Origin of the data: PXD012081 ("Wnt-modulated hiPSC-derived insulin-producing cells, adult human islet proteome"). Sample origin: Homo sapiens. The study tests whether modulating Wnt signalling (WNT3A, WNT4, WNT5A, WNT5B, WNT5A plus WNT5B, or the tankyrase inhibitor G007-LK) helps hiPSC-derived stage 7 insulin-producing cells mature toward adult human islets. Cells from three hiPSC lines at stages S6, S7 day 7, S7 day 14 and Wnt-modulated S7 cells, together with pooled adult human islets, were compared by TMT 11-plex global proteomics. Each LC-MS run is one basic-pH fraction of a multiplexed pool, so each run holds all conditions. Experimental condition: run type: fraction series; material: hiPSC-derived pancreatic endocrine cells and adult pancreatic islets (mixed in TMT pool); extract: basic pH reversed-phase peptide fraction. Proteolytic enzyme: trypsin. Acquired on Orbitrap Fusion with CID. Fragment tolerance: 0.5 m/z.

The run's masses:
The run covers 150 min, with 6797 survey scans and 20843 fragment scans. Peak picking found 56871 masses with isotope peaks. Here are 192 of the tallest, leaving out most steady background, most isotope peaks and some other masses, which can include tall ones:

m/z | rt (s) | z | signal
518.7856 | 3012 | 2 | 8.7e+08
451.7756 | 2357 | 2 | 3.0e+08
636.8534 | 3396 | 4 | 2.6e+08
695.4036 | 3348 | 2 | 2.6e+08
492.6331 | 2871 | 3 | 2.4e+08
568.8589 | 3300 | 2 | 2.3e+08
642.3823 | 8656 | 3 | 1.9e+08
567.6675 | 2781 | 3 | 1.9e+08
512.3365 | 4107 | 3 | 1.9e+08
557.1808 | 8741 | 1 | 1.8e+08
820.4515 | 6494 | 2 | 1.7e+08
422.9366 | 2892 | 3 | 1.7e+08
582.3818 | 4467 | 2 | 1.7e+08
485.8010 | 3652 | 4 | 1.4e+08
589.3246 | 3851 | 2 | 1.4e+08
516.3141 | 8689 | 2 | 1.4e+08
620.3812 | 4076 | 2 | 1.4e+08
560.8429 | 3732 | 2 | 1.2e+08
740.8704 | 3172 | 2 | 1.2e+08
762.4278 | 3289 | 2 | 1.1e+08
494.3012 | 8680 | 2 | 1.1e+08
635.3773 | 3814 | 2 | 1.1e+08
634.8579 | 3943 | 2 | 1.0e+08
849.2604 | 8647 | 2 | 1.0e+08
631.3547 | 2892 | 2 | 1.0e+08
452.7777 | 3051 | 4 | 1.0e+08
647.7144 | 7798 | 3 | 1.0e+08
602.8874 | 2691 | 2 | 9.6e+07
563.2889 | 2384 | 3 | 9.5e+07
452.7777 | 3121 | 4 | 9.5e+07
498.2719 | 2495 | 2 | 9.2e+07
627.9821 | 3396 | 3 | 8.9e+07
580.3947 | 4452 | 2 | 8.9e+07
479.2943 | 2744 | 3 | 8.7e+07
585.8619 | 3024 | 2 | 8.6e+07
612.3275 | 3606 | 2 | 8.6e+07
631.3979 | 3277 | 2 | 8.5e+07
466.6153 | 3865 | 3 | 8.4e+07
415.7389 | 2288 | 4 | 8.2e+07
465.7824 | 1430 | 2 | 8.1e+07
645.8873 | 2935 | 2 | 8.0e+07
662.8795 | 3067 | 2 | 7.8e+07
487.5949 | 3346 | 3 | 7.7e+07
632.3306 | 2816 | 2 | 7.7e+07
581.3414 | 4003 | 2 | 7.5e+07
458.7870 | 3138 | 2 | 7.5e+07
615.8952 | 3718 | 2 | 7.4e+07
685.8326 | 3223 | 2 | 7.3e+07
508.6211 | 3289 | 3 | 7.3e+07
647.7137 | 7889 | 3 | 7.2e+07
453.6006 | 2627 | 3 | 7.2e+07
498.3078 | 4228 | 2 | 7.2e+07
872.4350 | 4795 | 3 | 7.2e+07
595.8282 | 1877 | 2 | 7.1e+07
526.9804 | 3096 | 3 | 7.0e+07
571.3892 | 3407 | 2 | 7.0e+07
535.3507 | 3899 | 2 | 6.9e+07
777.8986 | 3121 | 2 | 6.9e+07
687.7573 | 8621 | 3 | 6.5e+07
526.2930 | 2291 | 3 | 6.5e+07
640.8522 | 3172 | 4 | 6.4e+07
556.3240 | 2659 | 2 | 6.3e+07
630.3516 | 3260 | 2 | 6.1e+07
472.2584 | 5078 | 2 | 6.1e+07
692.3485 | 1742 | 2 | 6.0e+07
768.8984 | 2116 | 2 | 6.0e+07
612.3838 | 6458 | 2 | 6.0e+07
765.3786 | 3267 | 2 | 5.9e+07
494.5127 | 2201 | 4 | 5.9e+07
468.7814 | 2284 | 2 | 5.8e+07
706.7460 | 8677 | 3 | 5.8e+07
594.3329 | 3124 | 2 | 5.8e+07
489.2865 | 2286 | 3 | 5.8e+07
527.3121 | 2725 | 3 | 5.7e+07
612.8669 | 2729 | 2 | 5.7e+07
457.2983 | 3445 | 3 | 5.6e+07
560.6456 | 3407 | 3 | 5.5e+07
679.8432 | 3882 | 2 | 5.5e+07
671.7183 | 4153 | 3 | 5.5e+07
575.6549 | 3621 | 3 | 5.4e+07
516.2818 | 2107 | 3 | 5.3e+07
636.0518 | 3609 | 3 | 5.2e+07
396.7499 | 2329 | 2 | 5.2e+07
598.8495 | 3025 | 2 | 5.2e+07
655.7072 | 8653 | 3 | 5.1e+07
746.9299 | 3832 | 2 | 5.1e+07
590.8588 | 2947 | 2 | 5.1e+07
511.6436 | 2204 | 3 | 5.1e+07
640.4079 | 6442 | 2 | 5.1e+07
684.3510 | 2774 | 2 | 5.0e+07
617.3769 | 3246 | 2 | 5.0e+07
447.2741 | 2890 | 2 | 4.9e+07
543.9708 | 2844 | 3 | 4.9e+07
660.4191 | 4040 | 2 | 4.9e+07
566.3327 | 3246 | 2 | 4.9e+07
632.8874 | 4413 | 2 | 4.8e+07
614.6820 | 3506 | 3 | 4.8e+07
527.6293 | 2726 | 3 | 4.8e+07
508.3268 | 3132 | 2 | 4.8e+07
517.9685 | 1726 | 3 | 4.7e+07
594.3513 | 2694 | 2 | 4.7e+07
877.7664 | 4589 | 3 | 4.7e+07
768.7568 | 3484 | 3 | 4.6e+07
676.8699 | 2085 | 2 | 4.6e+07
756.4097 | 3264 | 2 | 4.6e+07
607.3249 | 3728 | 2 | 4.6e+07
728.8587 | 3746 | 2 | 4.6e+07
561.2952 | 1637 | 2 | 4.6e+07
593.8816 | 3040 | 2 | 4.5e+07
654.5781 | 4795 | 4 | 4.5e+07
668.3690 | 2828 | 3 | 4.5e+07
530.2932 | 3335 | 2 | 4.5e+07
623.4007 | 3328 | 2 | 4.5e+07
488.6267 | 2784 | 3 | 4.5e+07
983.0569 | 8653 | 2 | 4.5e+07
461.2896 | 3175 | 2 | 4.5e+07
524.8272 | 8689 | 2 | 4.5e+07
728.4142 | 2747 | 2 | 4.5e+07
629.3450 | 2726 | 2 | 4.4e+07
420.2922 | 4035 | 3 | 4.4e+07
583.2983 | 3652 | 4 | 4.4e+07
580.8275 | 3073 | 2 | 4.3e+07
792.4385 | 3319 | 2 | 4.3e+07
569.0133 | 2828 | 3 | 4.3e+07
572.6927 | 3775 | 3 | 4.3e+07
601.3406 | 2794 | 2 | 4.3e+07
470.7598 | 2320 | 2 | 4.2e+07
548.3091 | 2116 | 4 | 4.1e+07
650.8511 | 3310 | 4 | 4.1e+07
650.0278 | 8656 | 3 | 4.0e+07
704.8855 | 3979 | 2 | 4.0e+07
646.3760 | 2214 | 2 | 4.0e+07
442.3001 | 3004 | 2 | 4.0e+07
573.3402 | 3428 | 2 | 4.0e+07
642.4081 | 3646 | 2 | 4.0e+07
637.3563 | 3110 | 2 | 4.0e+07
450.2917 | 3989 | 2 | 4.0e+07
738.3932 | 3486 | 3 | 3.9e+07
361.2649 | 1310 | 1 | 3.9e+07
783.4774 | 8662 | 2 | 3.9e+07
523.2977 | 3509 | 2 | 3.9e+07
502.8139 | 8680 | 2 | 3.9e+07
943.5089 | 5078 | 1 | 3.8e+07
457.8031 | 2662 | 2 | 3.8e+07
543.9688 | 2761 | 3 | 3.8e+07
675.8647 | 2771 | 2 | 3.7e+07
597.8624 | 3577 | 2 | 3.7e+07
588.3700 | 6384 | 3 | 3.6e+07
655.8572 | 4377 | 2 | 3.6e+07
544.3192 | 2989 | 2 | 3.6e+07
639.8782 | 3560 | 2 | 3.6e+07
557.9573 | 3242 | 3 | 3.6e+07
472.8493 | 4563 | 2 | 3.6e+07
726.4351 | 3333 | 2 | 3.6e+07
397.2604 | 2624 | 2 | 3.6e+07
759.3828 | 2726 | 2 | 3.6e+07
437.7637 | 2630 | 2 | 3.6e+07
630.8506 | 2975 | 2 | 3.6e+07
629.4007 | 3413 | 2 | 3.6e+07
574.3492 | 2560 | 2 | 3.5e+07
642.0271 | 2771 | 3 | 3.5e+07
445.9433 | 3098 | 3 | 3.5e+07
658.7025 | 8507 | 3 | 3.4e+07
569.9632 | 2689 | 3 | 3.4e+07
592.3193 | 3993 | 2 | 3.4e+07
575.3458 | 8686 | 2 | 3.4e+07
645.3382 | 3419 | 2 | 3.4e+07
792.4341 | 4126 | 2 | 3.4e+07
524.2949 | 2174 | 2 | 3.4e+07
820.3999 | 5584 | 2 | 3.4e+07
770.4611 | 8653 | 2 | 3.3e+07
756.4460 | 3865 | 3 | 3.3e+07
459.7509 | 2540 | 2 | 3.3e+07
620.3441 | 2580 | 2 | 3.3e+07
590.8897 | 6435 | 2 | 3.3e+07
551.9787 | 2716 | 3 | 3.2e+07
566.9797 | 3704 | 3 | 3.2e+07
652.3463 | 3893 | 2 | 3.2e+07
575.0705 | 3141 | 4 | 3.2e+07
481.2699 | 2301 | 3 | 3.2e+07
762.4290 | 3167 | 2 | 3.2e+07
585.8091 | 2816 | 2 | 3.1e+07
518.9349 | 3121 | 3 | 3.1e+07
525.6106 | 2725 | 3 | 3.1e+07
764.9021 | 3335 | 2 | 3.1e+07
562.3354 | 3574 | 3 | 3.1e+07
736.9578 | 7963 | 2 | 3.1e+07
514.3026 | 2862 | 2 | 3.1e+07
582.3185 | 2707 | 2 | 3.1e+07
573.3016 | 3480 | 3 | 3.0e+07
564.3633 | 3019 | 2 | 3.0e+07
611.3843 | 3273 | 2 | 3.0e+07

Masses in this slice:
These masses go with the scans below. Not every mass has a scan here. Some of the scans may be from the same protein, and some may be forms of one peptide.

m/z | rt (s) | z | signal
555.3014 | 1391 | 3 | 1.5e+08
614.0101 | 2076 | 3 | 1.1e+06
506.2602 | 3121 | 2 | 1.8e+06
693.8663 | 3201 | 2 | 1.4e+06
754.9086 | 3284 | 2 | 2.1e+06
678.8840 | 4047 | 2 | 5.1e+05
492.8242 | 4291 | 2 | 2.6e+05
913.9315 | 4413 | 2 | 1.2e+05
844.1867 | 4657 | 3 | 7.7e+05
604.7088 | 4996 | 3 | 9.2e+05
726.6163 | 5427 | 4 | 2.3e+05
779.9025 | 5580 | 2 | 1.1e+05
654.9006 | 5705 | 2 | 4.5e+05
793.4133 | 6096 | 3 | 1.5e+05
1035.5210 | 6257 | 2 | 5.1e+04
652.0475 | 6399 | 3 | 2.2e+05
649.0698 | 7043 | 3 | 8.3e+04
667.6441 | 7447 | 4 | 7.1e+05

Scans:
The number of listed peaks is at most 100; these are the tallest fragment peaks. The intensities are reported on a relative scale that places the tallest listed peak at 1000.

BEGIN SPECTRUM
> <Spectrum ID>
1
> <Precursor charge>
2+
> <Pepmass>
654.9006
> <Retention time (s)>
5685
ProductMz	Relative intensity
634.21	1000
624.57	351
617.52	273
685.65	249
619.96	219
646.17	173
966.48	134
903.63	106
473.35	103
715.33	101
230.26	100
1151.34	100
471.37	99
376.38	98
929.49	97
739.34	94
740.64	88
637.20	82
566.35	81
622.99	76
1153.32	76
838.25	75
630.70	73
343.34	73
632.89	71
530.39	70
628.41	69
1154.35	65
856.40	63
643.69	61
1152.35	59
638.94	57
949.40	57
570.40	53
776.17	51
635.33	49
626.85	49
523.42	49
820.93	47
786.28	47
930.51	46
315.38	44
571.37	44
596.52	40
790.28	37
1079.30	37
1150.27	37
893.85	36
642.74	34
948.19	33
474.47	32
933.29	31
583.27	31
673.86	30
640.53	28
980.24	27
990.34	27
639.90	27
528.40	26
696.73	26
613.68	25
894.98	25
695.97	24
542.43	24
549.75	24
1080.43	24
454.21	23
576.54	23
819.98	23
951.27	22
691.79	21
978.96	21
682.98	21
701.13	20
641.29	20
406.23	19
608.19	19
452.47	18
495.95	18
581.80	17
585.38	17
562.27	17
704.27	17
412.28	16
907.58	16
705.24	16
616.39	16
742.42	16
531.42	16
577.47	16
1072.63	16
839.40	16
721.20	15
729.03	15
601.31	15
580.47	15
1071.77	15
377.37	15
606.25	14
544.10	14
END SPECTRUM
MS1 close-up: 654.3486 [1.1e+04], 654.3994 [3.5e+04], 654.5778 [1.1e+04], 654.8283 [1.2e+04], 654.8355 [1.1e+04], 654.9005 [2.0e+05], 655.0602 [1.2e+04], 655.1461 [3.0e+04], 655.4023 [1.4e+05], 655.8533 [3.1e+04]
Possible sequences:
1) [TMT6plex]-IQVDTFK[TMT6plex] | 99%
Source protein: Upstream-binding protein 1 (UBP1, Q9NZI7)
Fragment ions: 315.38 (a1) | 343.34 (b1) | 376.38 (y1) | 377.37 (y1 13C) | 454.21 (b2-NH3) | 471.37 (b2) | 523.42 (y2) | 542.43 (a3) | 570.40 (b3) | 624.57 (y3) | 646.17 (prec-H2O(2+)) | 685.65 (b4) | 739.34 (y4) | 966.48 (y6)

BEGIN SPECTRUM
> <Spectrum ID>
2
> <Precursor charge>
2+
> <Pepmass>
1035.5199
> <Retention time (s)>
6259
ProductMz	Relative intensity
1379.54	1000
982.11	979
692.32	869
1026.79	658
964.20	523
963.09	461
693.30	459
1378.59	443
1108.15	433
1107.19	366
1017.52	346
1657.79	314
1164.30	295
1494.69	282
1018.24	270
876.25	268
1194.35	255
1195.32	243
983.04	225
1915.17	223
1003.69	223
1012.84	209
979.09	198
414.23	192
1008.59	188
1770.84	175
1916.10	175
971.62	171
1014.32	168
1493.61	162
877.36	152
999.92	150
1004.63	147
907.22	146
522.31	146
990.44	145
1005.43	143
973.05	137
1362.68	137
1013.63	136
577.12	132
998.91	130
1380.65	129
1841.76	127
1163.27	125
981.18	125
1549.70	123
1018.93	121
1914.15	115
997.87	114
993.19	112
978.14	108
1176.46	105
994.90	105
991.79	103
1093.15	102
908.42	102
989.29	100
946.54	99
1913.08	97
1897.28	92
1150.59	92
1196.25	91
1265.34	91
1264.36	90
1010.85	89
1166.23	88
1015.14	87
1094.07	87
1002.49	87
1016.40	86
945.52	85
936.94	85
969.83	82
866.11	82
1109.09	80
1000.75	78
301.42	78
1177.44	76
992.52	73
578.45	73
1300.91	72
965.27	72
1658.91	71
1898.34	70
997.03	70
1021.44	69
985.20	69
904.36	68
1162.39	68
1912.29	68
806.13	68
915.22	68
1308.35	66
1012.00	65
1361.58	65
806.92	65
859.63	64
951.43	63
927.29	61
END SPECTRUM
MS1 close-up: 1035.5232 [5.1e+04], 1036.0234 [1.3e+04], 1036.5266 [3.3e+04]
Possible sequences:
1) [TMT6plex]-ALYDNTAESPQELSFR | 99%
Source protein: Embryonal Fyn-associated substrate (EFS, O43281)
Fragment ions: 414.23 (b2) | 522.31 (y4) | 577.12 (b3) | 692.32 (b4) | 693.30 (b4 13C) | 806.13 (b5) | 876.25 (y7) | 877.36 (y7 13C) | 907.22 (b6) | 908.42 (b6 13C) | 963.09 (y8) | 978.14 (b7) | 1026.79 (prec-H2O(2+)) | 1107.19 (b8) | 1163.27 (y10) | 1176.46 (b9-H2O) | 1194.35 (b9) | 1195.32 (b9 13C) | 1264.36 (y11) | 1361.58 (y12-NH3) | 1378.59 (y12) | 1493.61 (y13)

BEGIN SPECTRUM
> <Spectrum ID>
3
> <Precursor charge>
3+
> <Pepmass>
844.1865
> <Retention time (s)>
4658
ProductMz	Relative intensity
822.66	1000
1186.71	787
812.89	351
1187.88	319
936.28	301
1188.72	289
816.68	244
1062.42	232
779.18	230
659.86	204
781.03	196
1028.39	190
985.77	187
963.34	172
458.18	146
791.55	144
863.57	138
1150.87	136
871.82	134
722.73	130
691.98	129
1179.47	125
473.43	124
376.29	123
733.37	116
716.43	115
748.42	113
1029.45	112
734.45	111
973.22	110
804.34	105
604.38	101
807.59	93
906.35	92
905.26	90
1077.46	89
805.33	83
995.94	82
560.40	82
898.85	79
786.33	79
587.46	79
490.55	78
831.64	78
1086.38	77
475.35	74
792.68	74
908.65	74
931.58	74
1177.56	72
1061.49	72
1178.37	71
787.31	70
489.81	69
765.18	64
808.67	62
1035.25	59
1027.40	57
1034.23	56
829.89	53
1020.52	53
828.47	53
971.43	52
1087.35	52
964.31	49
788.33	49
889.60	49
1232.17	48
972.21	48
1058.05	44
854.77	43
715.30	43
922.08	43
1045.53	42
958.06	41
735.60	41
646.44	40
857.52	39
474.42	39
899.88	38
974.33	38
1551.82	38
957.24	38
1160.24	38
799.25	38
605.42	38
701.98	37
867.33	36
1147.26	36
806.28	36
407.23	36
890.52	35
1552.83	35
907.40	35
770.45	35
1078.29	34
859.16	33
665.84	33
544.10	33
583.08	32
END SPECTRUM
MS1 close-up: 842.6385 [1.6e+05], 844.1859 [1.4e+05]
Possible sequences:
1) [TMT6plex]-K[TMT6plex]QIEELK[TMT6plex]GQEVSPK[TMT6plex] selected as M+1 | 99%
Source protein: Ubiquitin carboxyl-terminal hydrolase isozyme L1 (UCHL1, P09936)
Fragment ions: 376.29 (y1) | 473.43 (y2) | 474.42 (y2 13C) | 560.40 (y3) | 587.46 (b1) | 722.73 (y9(2+)) | 779.18 (b7(2+)) | 807.59 (b8(2+)) | 871.82 (b9(2+)) | 936.28 (b10(2+)) | 963.34 (y13-H2O(2+)) | 985.77 (b11(2+))

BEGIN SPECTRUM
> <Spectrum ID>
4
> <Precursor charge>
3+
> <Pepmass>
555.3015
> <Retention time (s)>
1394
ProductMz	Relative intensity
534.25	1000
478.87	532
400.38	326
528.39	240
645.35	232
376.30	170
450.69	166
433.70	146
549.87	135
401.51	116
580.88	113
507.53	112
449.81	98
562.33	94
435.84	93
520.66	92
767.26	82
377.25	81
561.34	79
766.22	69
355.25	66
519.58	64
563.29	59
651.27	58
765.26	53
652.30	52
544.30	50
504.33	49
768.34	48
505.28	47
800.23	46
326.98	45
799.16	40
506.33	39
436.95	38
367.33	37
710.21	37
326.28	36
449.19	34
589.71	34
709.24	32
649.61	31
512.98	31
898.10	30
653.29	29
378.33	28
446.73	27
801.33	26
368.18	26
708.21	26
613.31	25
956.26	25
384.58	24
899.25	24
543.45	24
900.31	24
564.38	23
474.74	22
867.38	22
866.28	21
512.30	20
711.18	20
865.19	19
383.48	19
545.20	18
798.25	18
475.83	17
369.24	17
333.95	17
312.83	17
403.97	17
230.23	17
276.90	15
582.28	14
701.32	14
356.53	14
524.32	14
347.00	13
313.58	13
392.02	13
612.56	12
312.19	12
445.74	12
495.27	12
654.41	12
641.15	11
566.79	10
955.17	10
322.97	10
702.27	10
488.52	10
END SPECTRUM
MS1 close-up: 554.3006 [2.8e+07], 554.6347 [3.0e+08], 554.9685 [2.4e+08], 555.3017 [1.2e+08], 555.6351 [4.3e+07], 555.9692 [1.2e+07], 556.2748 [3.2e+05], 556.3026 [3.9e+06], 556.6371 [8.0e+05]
Possible sequences: none found

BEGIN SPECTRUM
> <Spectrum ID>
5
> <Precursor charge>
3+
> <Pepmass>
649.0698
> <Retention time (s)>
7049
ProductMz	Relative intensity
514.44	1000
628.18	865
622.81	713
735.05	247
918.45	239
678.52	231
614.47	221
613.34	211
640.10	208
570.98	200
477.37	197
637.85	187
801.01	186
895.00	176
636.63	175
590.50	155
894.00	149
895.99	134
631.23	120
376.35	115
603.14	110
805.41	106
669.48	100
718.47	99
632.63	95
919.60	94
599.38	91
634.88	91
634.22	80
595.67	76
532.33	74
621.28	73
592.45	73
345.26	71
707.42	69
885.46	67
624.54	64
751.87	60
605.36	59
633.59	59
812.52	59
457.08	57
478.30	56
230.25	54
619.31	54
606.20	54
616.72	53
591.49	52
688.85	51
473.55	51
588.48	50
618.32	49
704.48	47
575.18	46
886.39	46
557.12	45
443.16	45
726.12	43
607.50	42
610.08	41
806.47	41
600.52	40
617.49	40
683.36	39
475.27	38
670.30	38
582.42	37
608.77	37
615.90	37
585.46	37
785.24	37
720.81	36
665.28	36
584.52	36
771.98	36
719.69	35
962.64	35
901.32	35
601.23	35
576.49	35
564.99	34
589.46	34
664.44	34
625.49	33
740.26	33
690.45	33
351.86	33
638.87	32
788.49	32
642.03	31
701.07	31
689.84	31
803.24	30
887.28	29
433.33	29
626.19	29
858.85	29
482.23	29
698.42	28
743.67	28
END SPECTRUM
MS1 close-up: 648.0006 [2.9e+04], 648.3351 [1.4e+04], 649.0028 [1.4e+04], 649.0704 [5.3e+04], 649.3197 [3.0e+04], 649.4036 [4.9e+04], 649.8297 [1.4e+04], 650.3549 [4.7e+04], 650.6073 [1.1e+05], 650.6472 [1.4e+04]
Possible sequences:
1) [TMT6plex]-DK[TMT6plex]PIDISQLTK[TMT6plex] | 99%
Source protein: Protein patched homolog 1 (PTCH1, Q13635)
Fragment ions: 345.26 (b1) | 376.35 (y1) | 477.37 (y2) | 478.30 (y2 13C) | 514.44 (b5(2+)) | 570.98 (b6(2+)) | 590.50 (y3) | 591.49 (y3 13C) | 614.47 (b7(2+)) | 622.81 (y9(2+)) | 669.48 (b8-H2O(2+)) | 678.52 (b8(2+)) | 718.47 (y4) | 735.05 (b9(2+)) | 801.01 (y10(2+)) | 805.41 (y5) | 806.47 (y5 13C) | 918.45 (y6) | 919.60 (y6 13C)

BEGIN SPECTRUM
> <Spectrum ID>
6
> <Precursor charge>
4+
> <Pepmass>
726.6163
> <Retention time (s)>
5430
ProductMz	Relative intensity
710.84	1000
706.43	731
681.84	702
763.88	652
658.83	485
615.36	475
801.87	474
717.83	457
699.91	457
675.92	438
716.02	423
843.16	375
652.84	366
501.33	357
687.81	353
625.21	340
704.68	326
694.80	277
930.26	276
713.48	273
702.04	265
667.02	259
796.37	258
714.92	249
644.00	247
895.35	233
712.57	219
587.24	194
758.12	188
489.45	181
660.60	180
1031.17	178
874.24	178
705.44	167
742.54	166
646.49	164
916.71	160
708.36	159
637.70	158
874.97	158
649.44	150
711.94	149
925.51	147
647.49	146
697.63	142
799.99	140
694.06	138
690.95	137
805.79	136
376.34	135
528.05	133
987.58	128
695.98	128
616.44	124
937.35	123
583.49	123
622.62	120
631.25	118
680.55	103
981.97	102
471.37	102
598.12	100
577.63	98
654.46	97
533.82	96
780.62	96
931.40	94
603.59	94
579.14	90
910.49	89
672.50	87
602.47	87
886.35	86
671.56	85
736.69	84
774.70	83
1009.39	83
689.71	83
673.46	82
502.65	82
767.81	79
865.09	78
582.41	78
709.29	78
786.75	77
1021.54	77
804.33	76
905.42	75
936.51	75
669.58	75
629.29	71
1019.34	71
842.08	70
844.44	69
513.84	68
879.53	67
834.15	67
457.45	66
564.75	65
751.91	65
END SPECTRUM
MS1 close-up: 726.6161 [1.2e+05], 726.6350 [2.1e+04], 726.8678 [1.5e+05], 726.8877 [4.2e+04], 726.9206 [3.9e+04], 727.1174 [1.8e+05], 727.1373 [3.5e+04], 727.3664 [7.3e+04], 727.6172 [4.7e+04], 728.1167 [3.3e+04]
Possible sequences: no confident match

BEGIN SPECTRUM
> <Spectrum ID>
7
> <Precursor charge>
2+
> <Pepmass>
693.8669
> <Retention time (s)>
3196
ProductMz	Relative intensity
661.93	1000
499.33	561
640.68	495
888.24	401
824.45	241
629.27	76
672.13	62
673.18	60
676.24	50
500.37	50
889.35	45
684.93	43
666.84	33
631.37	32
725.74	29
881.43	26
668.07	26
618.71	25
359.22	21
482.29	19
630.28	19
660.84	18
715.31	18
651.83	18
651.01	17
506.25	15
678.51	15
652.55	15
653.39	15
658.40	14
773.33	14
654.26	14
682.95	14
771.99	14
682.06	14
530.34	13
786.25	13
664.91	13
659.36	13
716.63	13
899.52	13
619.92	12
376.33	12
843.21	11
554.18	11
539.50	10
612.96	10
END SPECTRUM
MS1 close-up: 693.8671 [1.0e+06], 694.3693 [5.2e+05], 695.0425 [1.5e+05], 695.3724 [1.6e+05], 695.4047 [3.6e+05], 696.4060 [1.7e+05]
Possible sequences:
1) [TMT6plex]-EM[Oxidation]PGLDPNLR | 85%
Source protein: S1 RNA-binding domain-containing protein 1 (SRBD1, Q8N5C6)
Fragment ions: 359.22 (b1) | 499.33 (y4) | 500.37 (y4 13C) | 684.93 (prec-H2O(2+)) | 881.43 (y8) | 888.24 (b6) | 889.35 (b6 13C)

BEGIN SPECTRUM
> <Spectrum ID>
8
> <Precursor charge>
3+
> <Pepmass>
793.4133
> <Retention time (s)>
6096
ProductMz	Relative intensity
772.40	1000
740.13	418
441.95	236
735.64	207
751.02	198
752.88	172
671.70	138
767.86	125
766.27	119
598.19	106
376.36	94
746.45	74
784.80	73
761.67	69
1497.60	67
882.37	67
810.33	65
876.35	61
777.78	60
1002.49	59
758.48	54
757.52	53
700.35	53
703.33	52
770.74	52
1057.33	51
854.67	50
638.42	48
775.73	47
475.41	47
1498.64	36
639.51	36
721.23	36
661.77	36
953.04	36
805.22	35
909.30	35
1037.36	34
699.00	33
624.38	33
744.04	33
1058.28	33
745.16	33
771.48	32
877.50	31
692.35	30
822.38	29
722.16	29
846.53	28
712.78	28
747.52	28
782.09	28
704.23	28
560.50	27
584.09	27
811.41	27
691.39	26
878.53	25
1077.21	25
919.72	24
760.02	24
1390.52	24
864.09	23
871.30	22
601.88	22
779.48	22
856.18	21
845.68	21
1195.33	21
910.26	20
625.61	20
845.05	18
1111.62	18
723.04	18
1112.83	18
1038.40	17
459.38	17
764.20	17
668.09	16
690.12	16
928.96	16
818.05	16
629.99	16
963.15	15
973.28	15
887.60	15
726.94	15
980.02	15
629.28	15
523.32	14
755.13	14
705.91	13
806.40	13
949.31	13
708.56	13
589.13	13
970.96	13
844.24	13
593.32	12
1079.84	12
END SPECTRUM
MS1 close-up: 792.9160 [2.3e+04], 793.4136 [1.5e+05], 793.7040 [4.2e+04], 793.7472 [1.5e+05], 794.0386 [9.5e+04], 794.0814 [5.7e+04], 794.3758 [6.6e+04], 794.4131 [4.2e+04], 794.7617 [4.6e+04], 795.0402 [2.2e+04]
Possible sequences:
1) [TMT6plex]-VVQDLSGEHM[Oxidation]GAVWTM[Oxidation]K[TMT6plex] | 99%
Source protein: WD repeat-containing protein 44 (WDR44, Q5JSH3)
Fragment ions: 376.36 (y1) | 598.19 (b9(2+)) | 624.38 (y3) | 671.70 (b10(2+) or b4) | 735.64 (b12(2+))

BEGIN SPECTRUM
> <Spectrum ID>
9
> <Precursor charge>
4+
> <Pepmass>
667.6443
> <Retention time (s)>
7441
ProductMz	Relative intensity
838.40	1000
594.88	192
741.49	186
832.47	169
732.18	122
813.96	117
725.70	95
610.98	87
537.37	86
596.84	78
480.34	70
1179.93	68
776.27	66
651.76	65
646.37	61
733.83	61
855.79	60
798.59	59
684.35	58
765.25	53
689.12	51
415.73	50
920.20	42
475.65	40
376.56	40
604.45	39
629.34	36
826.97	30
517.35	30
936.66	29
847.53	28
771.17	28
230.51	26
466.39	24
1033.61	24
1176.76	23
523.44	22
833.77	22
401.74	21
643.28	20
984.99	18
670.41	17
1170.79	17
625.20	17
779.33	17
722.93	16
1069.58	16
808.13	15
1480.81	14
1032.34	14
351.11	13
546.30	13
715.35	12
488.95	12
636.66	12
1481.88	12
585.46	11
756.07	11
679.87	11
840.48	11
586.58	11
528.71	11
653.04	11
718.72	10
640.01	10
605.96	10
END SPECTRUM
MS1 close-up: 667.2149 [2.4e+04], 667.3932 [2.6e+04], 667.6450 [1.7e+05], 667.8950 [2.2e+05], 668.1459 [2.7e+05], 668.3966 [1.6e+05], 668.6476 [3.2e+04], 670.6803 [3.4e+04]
Possible sequences:
1) [TMT6plex]-LK[TMT6plex]EENFFNPK[TMT6plex]EEVK[TMT6plex] | 99%
Source protein: Insulin-like growth factor 2 mRNA-binding protein 2 (IGF2BP2, Q9Y6M1)
Fragment ions: 376.56 (y1) | 415.73 (b3(2+)) | 475.65 (y2) | 604.45 (y3) | 651.76 (y7(2+)) | 684.35 (b7(2+)) | 732.18 (b8-H2O(2+) or b12(3+)) | 733.83 (y4) | 776.27 (y13(3+)) | 798.59 (y9(2+)) | 855.79 (y10(2+)) | 920.20 (y11(2+))

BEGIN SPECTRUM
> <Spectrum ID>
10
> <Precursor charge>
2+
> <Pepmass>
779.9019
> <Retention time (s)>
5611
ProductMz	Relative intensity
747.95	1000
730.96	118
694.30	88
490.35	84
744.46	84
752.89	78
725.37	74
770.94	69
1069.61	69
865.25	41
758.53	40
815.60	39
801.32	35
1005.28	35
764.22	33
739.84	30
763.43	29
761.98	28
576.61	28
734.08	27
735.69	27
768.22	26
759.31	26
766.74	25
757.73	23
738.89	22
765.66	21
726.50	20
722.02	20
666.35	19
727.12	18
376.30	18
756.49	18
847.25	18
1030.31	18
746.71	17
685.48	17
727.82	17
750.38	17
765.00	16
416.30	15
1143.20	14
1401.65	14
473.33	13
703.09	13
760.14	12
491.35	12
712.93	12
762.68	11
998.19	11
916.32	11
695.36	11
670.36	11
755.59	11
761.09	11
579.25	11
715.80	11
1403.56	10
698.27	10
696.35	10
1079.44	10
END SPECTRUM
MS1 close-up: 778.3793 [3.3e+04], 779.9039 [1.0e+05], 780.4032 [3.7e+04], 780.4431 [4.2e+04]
Possible sequences:
1) [TMT6plex]-WYDLM[Oxidation]DNK[TMT6plex] | 90%
Source protein: Extended synaptotagmin-1 (ESYT1, Q9BSJ8)
Fragment ions: 490.35 (y2) | 491.35 (y2 13C) | 694.30 (b3) | 695.36 (b3 13C) | 770.94 (prec-H2O(2+)) | 1069.61 (b6)

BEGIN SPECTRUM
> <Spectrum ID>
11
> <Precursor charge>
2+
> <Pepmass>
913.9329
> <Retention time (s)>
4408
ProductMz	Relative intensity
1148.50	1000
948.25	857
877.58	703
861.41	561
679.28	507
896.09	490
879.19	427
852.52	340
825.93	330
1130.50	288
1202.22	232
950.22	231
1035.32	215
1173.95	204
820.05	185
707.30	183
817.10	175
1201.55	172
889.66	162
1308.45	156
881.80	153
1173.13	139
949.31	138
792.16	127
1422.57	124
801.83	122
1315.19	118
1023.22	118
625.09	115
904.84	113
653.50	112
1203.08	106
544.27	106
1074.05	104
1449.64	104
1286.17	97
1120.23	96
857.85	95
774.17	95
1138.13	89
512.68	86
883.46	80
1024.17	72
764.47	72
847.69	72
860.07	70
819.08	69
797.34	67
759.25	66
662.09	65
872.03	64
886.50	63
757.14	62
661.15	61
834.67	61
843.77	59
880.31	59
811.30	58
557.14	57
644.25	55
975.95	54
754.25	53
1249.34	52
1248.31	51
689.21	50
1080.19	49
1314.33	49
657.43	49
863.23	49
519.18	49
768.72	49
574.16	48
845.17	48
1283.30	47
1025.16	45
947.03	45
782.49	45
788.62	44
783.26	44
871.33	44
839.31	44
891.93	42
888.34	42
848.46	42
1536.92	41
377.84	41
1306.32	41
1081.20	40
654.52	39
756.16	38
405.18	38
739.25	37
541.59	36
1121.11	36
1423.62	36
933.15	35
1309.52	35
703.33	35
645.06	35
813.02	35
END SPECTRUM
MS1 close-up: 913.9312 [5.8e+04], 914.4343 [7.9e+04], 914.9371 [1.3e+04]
Possible sequences:
1) [TMT6plex]-QGEYGLASIC[Carbamidomethyl]NGGGGAS | 99%
Source protein: Acetyl-CoA acetyltransferase, mitochondrial (ACAT1, P24752)
Fragment ions: 519.18 (y7) | 544.27 (b3) | 661.15 (y8-H2O) | 662.09 (y8-NH3) | 679.28 (y8) | 689.21 (b4-H2O) | 707.30 (b4) | 774.17 (y9-H2O) | 792.16 (y9) | 879.19 (y10) | 880.31 (y10 13C) | 904.84 (prec-H2O(2+)) | 933.15 (y11-NH3) | 948.25 (b7) | 949.31 (b7 13C) | 950.22 (y11) | 1035.32 (b8) | 1120.23 (y13) | 1121.11 (y13 13C) | 1130.50 (b9-H2O) | 1148.50 (b9) | 1308.45 (b10) | 1309.52 (b10 13C) | 1422.57 (b11) | 1423.62 (b11 13C)

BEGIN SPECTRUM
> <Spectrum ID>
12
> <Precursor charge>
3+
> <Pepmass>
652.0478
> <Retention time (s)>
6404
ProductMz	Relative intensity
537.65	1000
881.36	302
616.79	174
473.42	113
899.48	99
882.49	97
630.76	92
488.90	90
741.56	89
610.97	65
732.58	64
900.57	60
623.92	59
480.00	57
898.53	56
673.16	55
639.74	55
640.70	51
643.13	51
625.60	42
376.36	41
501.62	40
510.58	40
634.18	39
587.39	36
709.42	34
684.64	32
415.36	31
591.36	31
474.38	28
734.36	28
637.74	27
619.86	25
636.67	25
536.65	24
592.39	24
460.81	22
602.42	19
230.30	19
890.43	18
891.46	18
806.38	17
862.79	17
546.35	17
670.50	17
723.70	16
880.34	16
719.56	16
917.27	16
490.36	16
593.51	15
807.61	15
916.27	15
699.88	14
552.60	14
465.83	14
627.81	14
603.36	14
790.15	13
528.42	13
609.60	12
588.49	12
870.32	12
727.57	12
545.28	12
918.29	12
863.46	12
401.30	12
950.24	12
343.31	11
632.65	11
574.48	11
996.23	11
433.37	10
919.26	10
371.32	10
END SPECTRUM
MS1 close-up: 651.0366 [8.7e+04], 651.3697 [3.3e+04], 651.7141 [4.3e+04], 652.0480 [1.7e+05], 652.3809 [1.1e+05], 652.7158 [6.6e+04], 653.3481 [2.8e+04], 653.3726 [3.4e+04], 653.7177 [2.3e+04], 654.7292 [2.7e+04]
Against scan 9, the neutral mass is about 713.43 Da lighter. Recurring here: scan 9's b3(2+), b7(2+) and y1.
Possible sequences:
1) [TMT6plex]-LK[TMT6plex]EEN[Deamidated]FFNPK[TMT6plex] | 98%
Source protein: Insulin-like growth factor 2 mRNA-binding protein 2 (IGF2BP2, Q9Y6M1)
Fragment ions: 376.36 (y1) | 415.36 (b3(2+)) | 473.42 (y2) | 474.38 (y2 13C) | 480.00 (b4(2+)) | 537.65 (b5(2+)) | 587.39 (y3) | 588.49 (y3 13C) | 610.97 (b6(2+)) | 684.64 (b7(2+)) | 734.36 (y4) | 741.56 (b8(2+)) | 881.36 (y5) | 882.49 (y5 13C)

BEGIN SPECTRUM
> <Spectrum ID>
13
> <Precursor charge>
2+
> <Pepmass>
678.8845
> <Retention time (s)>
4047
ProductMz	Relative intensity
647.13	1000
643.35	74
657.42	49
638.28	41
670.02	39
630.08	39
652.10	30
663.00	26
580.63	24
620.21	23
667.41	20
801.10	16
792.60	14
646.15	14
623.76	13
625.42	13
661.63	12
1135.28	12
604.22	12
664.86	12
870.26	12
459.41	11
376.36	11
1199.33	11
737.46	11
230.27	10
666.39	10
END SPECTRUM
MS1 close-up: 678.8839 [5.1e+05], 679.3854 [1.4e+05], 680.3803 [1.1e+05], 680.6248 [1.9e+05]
Possible sequences:
1) [TMT6plex]-FNETLM[Oxidation]K[TMT6plex] | 90%
Source protein: WD repeat-containing protein 36 (WDR36, Q8NI36)
Fragment ions: 376.36 (y1) | 620.21 (b3) | 670.02 (prec-H2O(2+))

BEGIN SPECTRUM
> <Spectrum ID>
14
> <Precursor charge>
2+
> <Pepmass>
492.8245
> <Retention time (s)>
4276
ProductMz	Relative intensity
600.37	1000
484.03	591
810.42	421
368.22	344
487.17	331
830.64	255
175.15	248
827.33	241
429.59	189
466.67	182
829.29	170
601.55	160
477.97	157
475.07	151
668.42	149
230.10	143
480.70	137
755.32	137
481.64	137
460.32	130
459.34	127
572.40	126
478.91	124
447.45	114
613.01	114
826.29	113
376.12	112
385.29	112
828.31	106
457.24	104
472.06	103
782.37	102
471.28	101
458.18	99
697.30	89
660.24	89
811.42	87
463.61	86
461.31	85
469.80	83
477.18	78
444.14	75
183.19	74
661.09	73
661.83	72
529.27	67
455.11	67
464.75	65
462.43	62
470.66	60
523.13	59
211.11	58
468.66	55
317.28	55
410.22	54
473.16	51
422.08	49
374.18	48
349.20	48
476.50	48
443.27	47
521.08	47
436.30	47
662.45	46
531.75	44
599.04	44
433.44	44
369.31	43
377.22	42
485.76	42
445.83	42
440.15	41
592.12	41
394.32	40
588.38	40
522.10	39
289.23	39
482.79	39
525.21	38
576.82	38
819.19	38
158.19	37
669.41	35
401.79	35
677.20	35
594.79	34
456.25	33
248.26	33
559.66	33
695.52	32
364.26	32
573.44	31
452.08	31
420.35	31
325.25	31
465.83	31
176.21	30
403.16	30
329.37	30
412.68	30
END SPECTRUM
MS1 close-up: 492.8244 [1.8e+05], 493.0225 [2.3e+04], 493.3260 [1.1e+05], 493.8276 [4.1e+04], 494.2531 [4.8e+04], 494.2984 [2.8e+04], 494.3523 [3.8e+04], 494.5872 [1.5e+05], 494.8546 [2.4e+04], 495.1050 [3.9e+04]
Possible sequences:
1) [TMT6plex]-SGLIPIR | 90%
Source protein: S1 RNA-binding domain-containing protein 1 (SRBD1, Q8N5C6)
Fragment ions: 175.15 (y1) | 289.23 (a1) | 317.28 (b1) | 368.22 (y3-NH3) | 369.31 (y3-NH3 13C) | 374.18 (b2) | 385.29 (y3) | 459.34 (a3) | 484.03 (prec-H2O(2+)) | 487.17 (b3) | 600.37 (b4) | 601.55 (b4 13C) | 668.42 (y6) | 697.30 (b5) | 810.42 (b6) | 811.42 (b6 13C)

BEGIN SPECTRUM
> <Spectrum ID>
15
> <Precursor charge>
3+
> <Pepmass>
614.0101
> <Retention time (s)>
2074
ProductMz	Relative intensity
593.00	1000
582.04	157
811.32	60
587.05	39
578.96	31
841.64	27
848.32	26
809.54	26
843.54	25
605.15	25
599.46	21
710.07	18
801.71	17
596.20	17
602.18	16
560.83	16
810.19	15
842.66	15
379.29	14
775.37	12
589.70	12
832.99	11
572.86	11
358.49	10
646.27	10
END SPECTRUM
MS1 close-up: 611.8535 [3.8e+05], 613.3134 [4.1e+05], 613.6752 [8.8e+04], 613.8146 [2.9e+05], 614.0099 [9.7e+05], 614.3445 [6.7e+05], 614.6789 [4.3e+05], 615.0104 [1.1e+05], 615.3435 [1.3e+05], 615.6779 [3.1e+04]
Possible sequences:
1) [TMT6plex]-QQIGSSAM[Oxidation]PYK[TMT6plex]R | 90%
Source protein: Adenylosuccinate lyase (ADSL, P30566)
Fragment ions: 593.00 (y8(2+)) | 599.46 (b3)

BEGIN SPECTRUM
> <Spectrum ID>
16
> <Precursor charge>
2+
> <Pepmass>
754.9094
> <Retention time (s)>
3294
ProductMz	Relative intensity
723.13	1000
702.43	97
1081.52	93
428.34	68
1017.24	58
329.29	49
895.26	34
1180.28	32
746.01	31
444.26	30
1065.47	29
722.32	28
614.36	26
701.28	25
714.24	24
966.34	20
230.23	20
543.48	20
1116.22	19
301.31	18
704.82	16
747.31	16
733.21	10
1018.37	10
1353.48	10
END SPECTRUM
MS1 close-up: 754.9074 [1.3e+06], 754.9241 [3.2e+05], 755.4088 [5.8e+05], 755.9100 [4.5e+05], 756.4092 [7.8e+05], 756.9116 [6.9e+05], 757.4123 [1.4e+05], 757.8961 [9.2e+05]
Possible sequences:
1) [TMT6plex]-VVPSYM[Oxidation]QAVNR | 60%
Source protein: Importin-4 (IPO4, Q8TEX9), if the peptide is right
Fragment ions: 301.31 (a1) | 329.29 (b1) | 428.34 (b2) | 746.01 (prec-H2O(2+)) | 966.34 (y8-H2O) | 1081.52 (y9)

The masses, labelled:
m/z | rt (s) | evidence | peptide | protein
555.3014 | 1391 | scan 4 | unknown | -
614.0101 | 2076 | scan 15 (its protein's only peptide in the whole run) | [TMT6plex]-QQIGSSAM[Oxidation]PYK[TMT6plex]R | ADSL (rests on one peptide)
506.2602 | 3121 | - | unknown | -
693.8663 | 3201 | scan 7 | [TMT6plex]-EM[Oxidation]PGLDPNLR | SRBD1
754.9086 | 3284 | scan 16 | [TMT6plex]-VVPSYM[Oxidation]QAVNR (uncertain) | IPO4, if the peptide is right
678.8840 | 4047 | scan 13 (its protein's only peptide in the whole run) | [TMT6plex]-FNETLM[Oxidation]K[TMT6plex] | WDR36 (rests on one peptide)
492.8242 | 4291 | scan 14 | [TMT6plex]-SGLIPIR | SRBD1
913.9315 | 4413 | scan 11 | [TMT6plex]-QGEYGLASIC[Carbamidomethyl]NGGGGAS | ACAT1
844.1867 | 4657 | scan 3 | [TMT6plex]-K[TMT6plex]QIEELK[TMT6plex]GQEVSPK[TMT6plex] selected as M+1 | UCHL1
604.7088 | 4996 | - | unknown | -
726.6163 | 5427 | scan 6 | unknown | -
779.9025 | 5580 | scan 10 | [TMT6plex]-WYDLM[Oxidation]DNK[TMT6plex] | ESYT1
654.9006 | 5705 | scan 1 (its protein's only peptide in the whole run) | [TMT6plex]-IQVDTFK[TMT6plex] | UBP1 (rests on one peptide)
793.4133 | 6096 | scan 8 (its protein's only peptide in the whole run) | [TMT6plex]-VVQDLSGEHM[Oxidation]GAVWTM[Oxidation]K[TMT6plex] | WDR44 (rests on one peptide)
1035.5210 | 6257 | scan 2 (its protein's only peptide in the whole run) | [TMT6plex]-ALYDNTAESPQELSFR | EFS (rests on one peptide)
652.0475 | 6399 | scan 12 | [TMT6plex]-LK[TMT6plex]EEN[Deamidated]FFNPK[TMT6plex] | IGF2BP2
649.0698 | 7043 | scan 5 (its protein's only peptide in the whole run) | [TMT6plex]-DK[TMT6plex]PIDISQLTK[TMT6plex] | PTCH1 (rests on one peptide)
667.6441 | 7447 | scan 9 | [TMT6plex]-LK[TMT6plex]EENFFNPK[TMT6plex]EEVK[TMT6plex] | IGF2BP2

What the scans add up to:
- Scans 7 and 14: 2 peptides of S1 RNA-binding domain-containing protein 1 (SRBD1, Q8N5C6). These scans cover residues 644-653 and 943-949 of its 995 residues.
- Scans 9 and 12: 2 peptides of Insulin-like growth factor 2 mRNA-binding protein 2 (IGF2BP2, Q9Y6M1). These scans cover residues 496-509 of its 599 residues.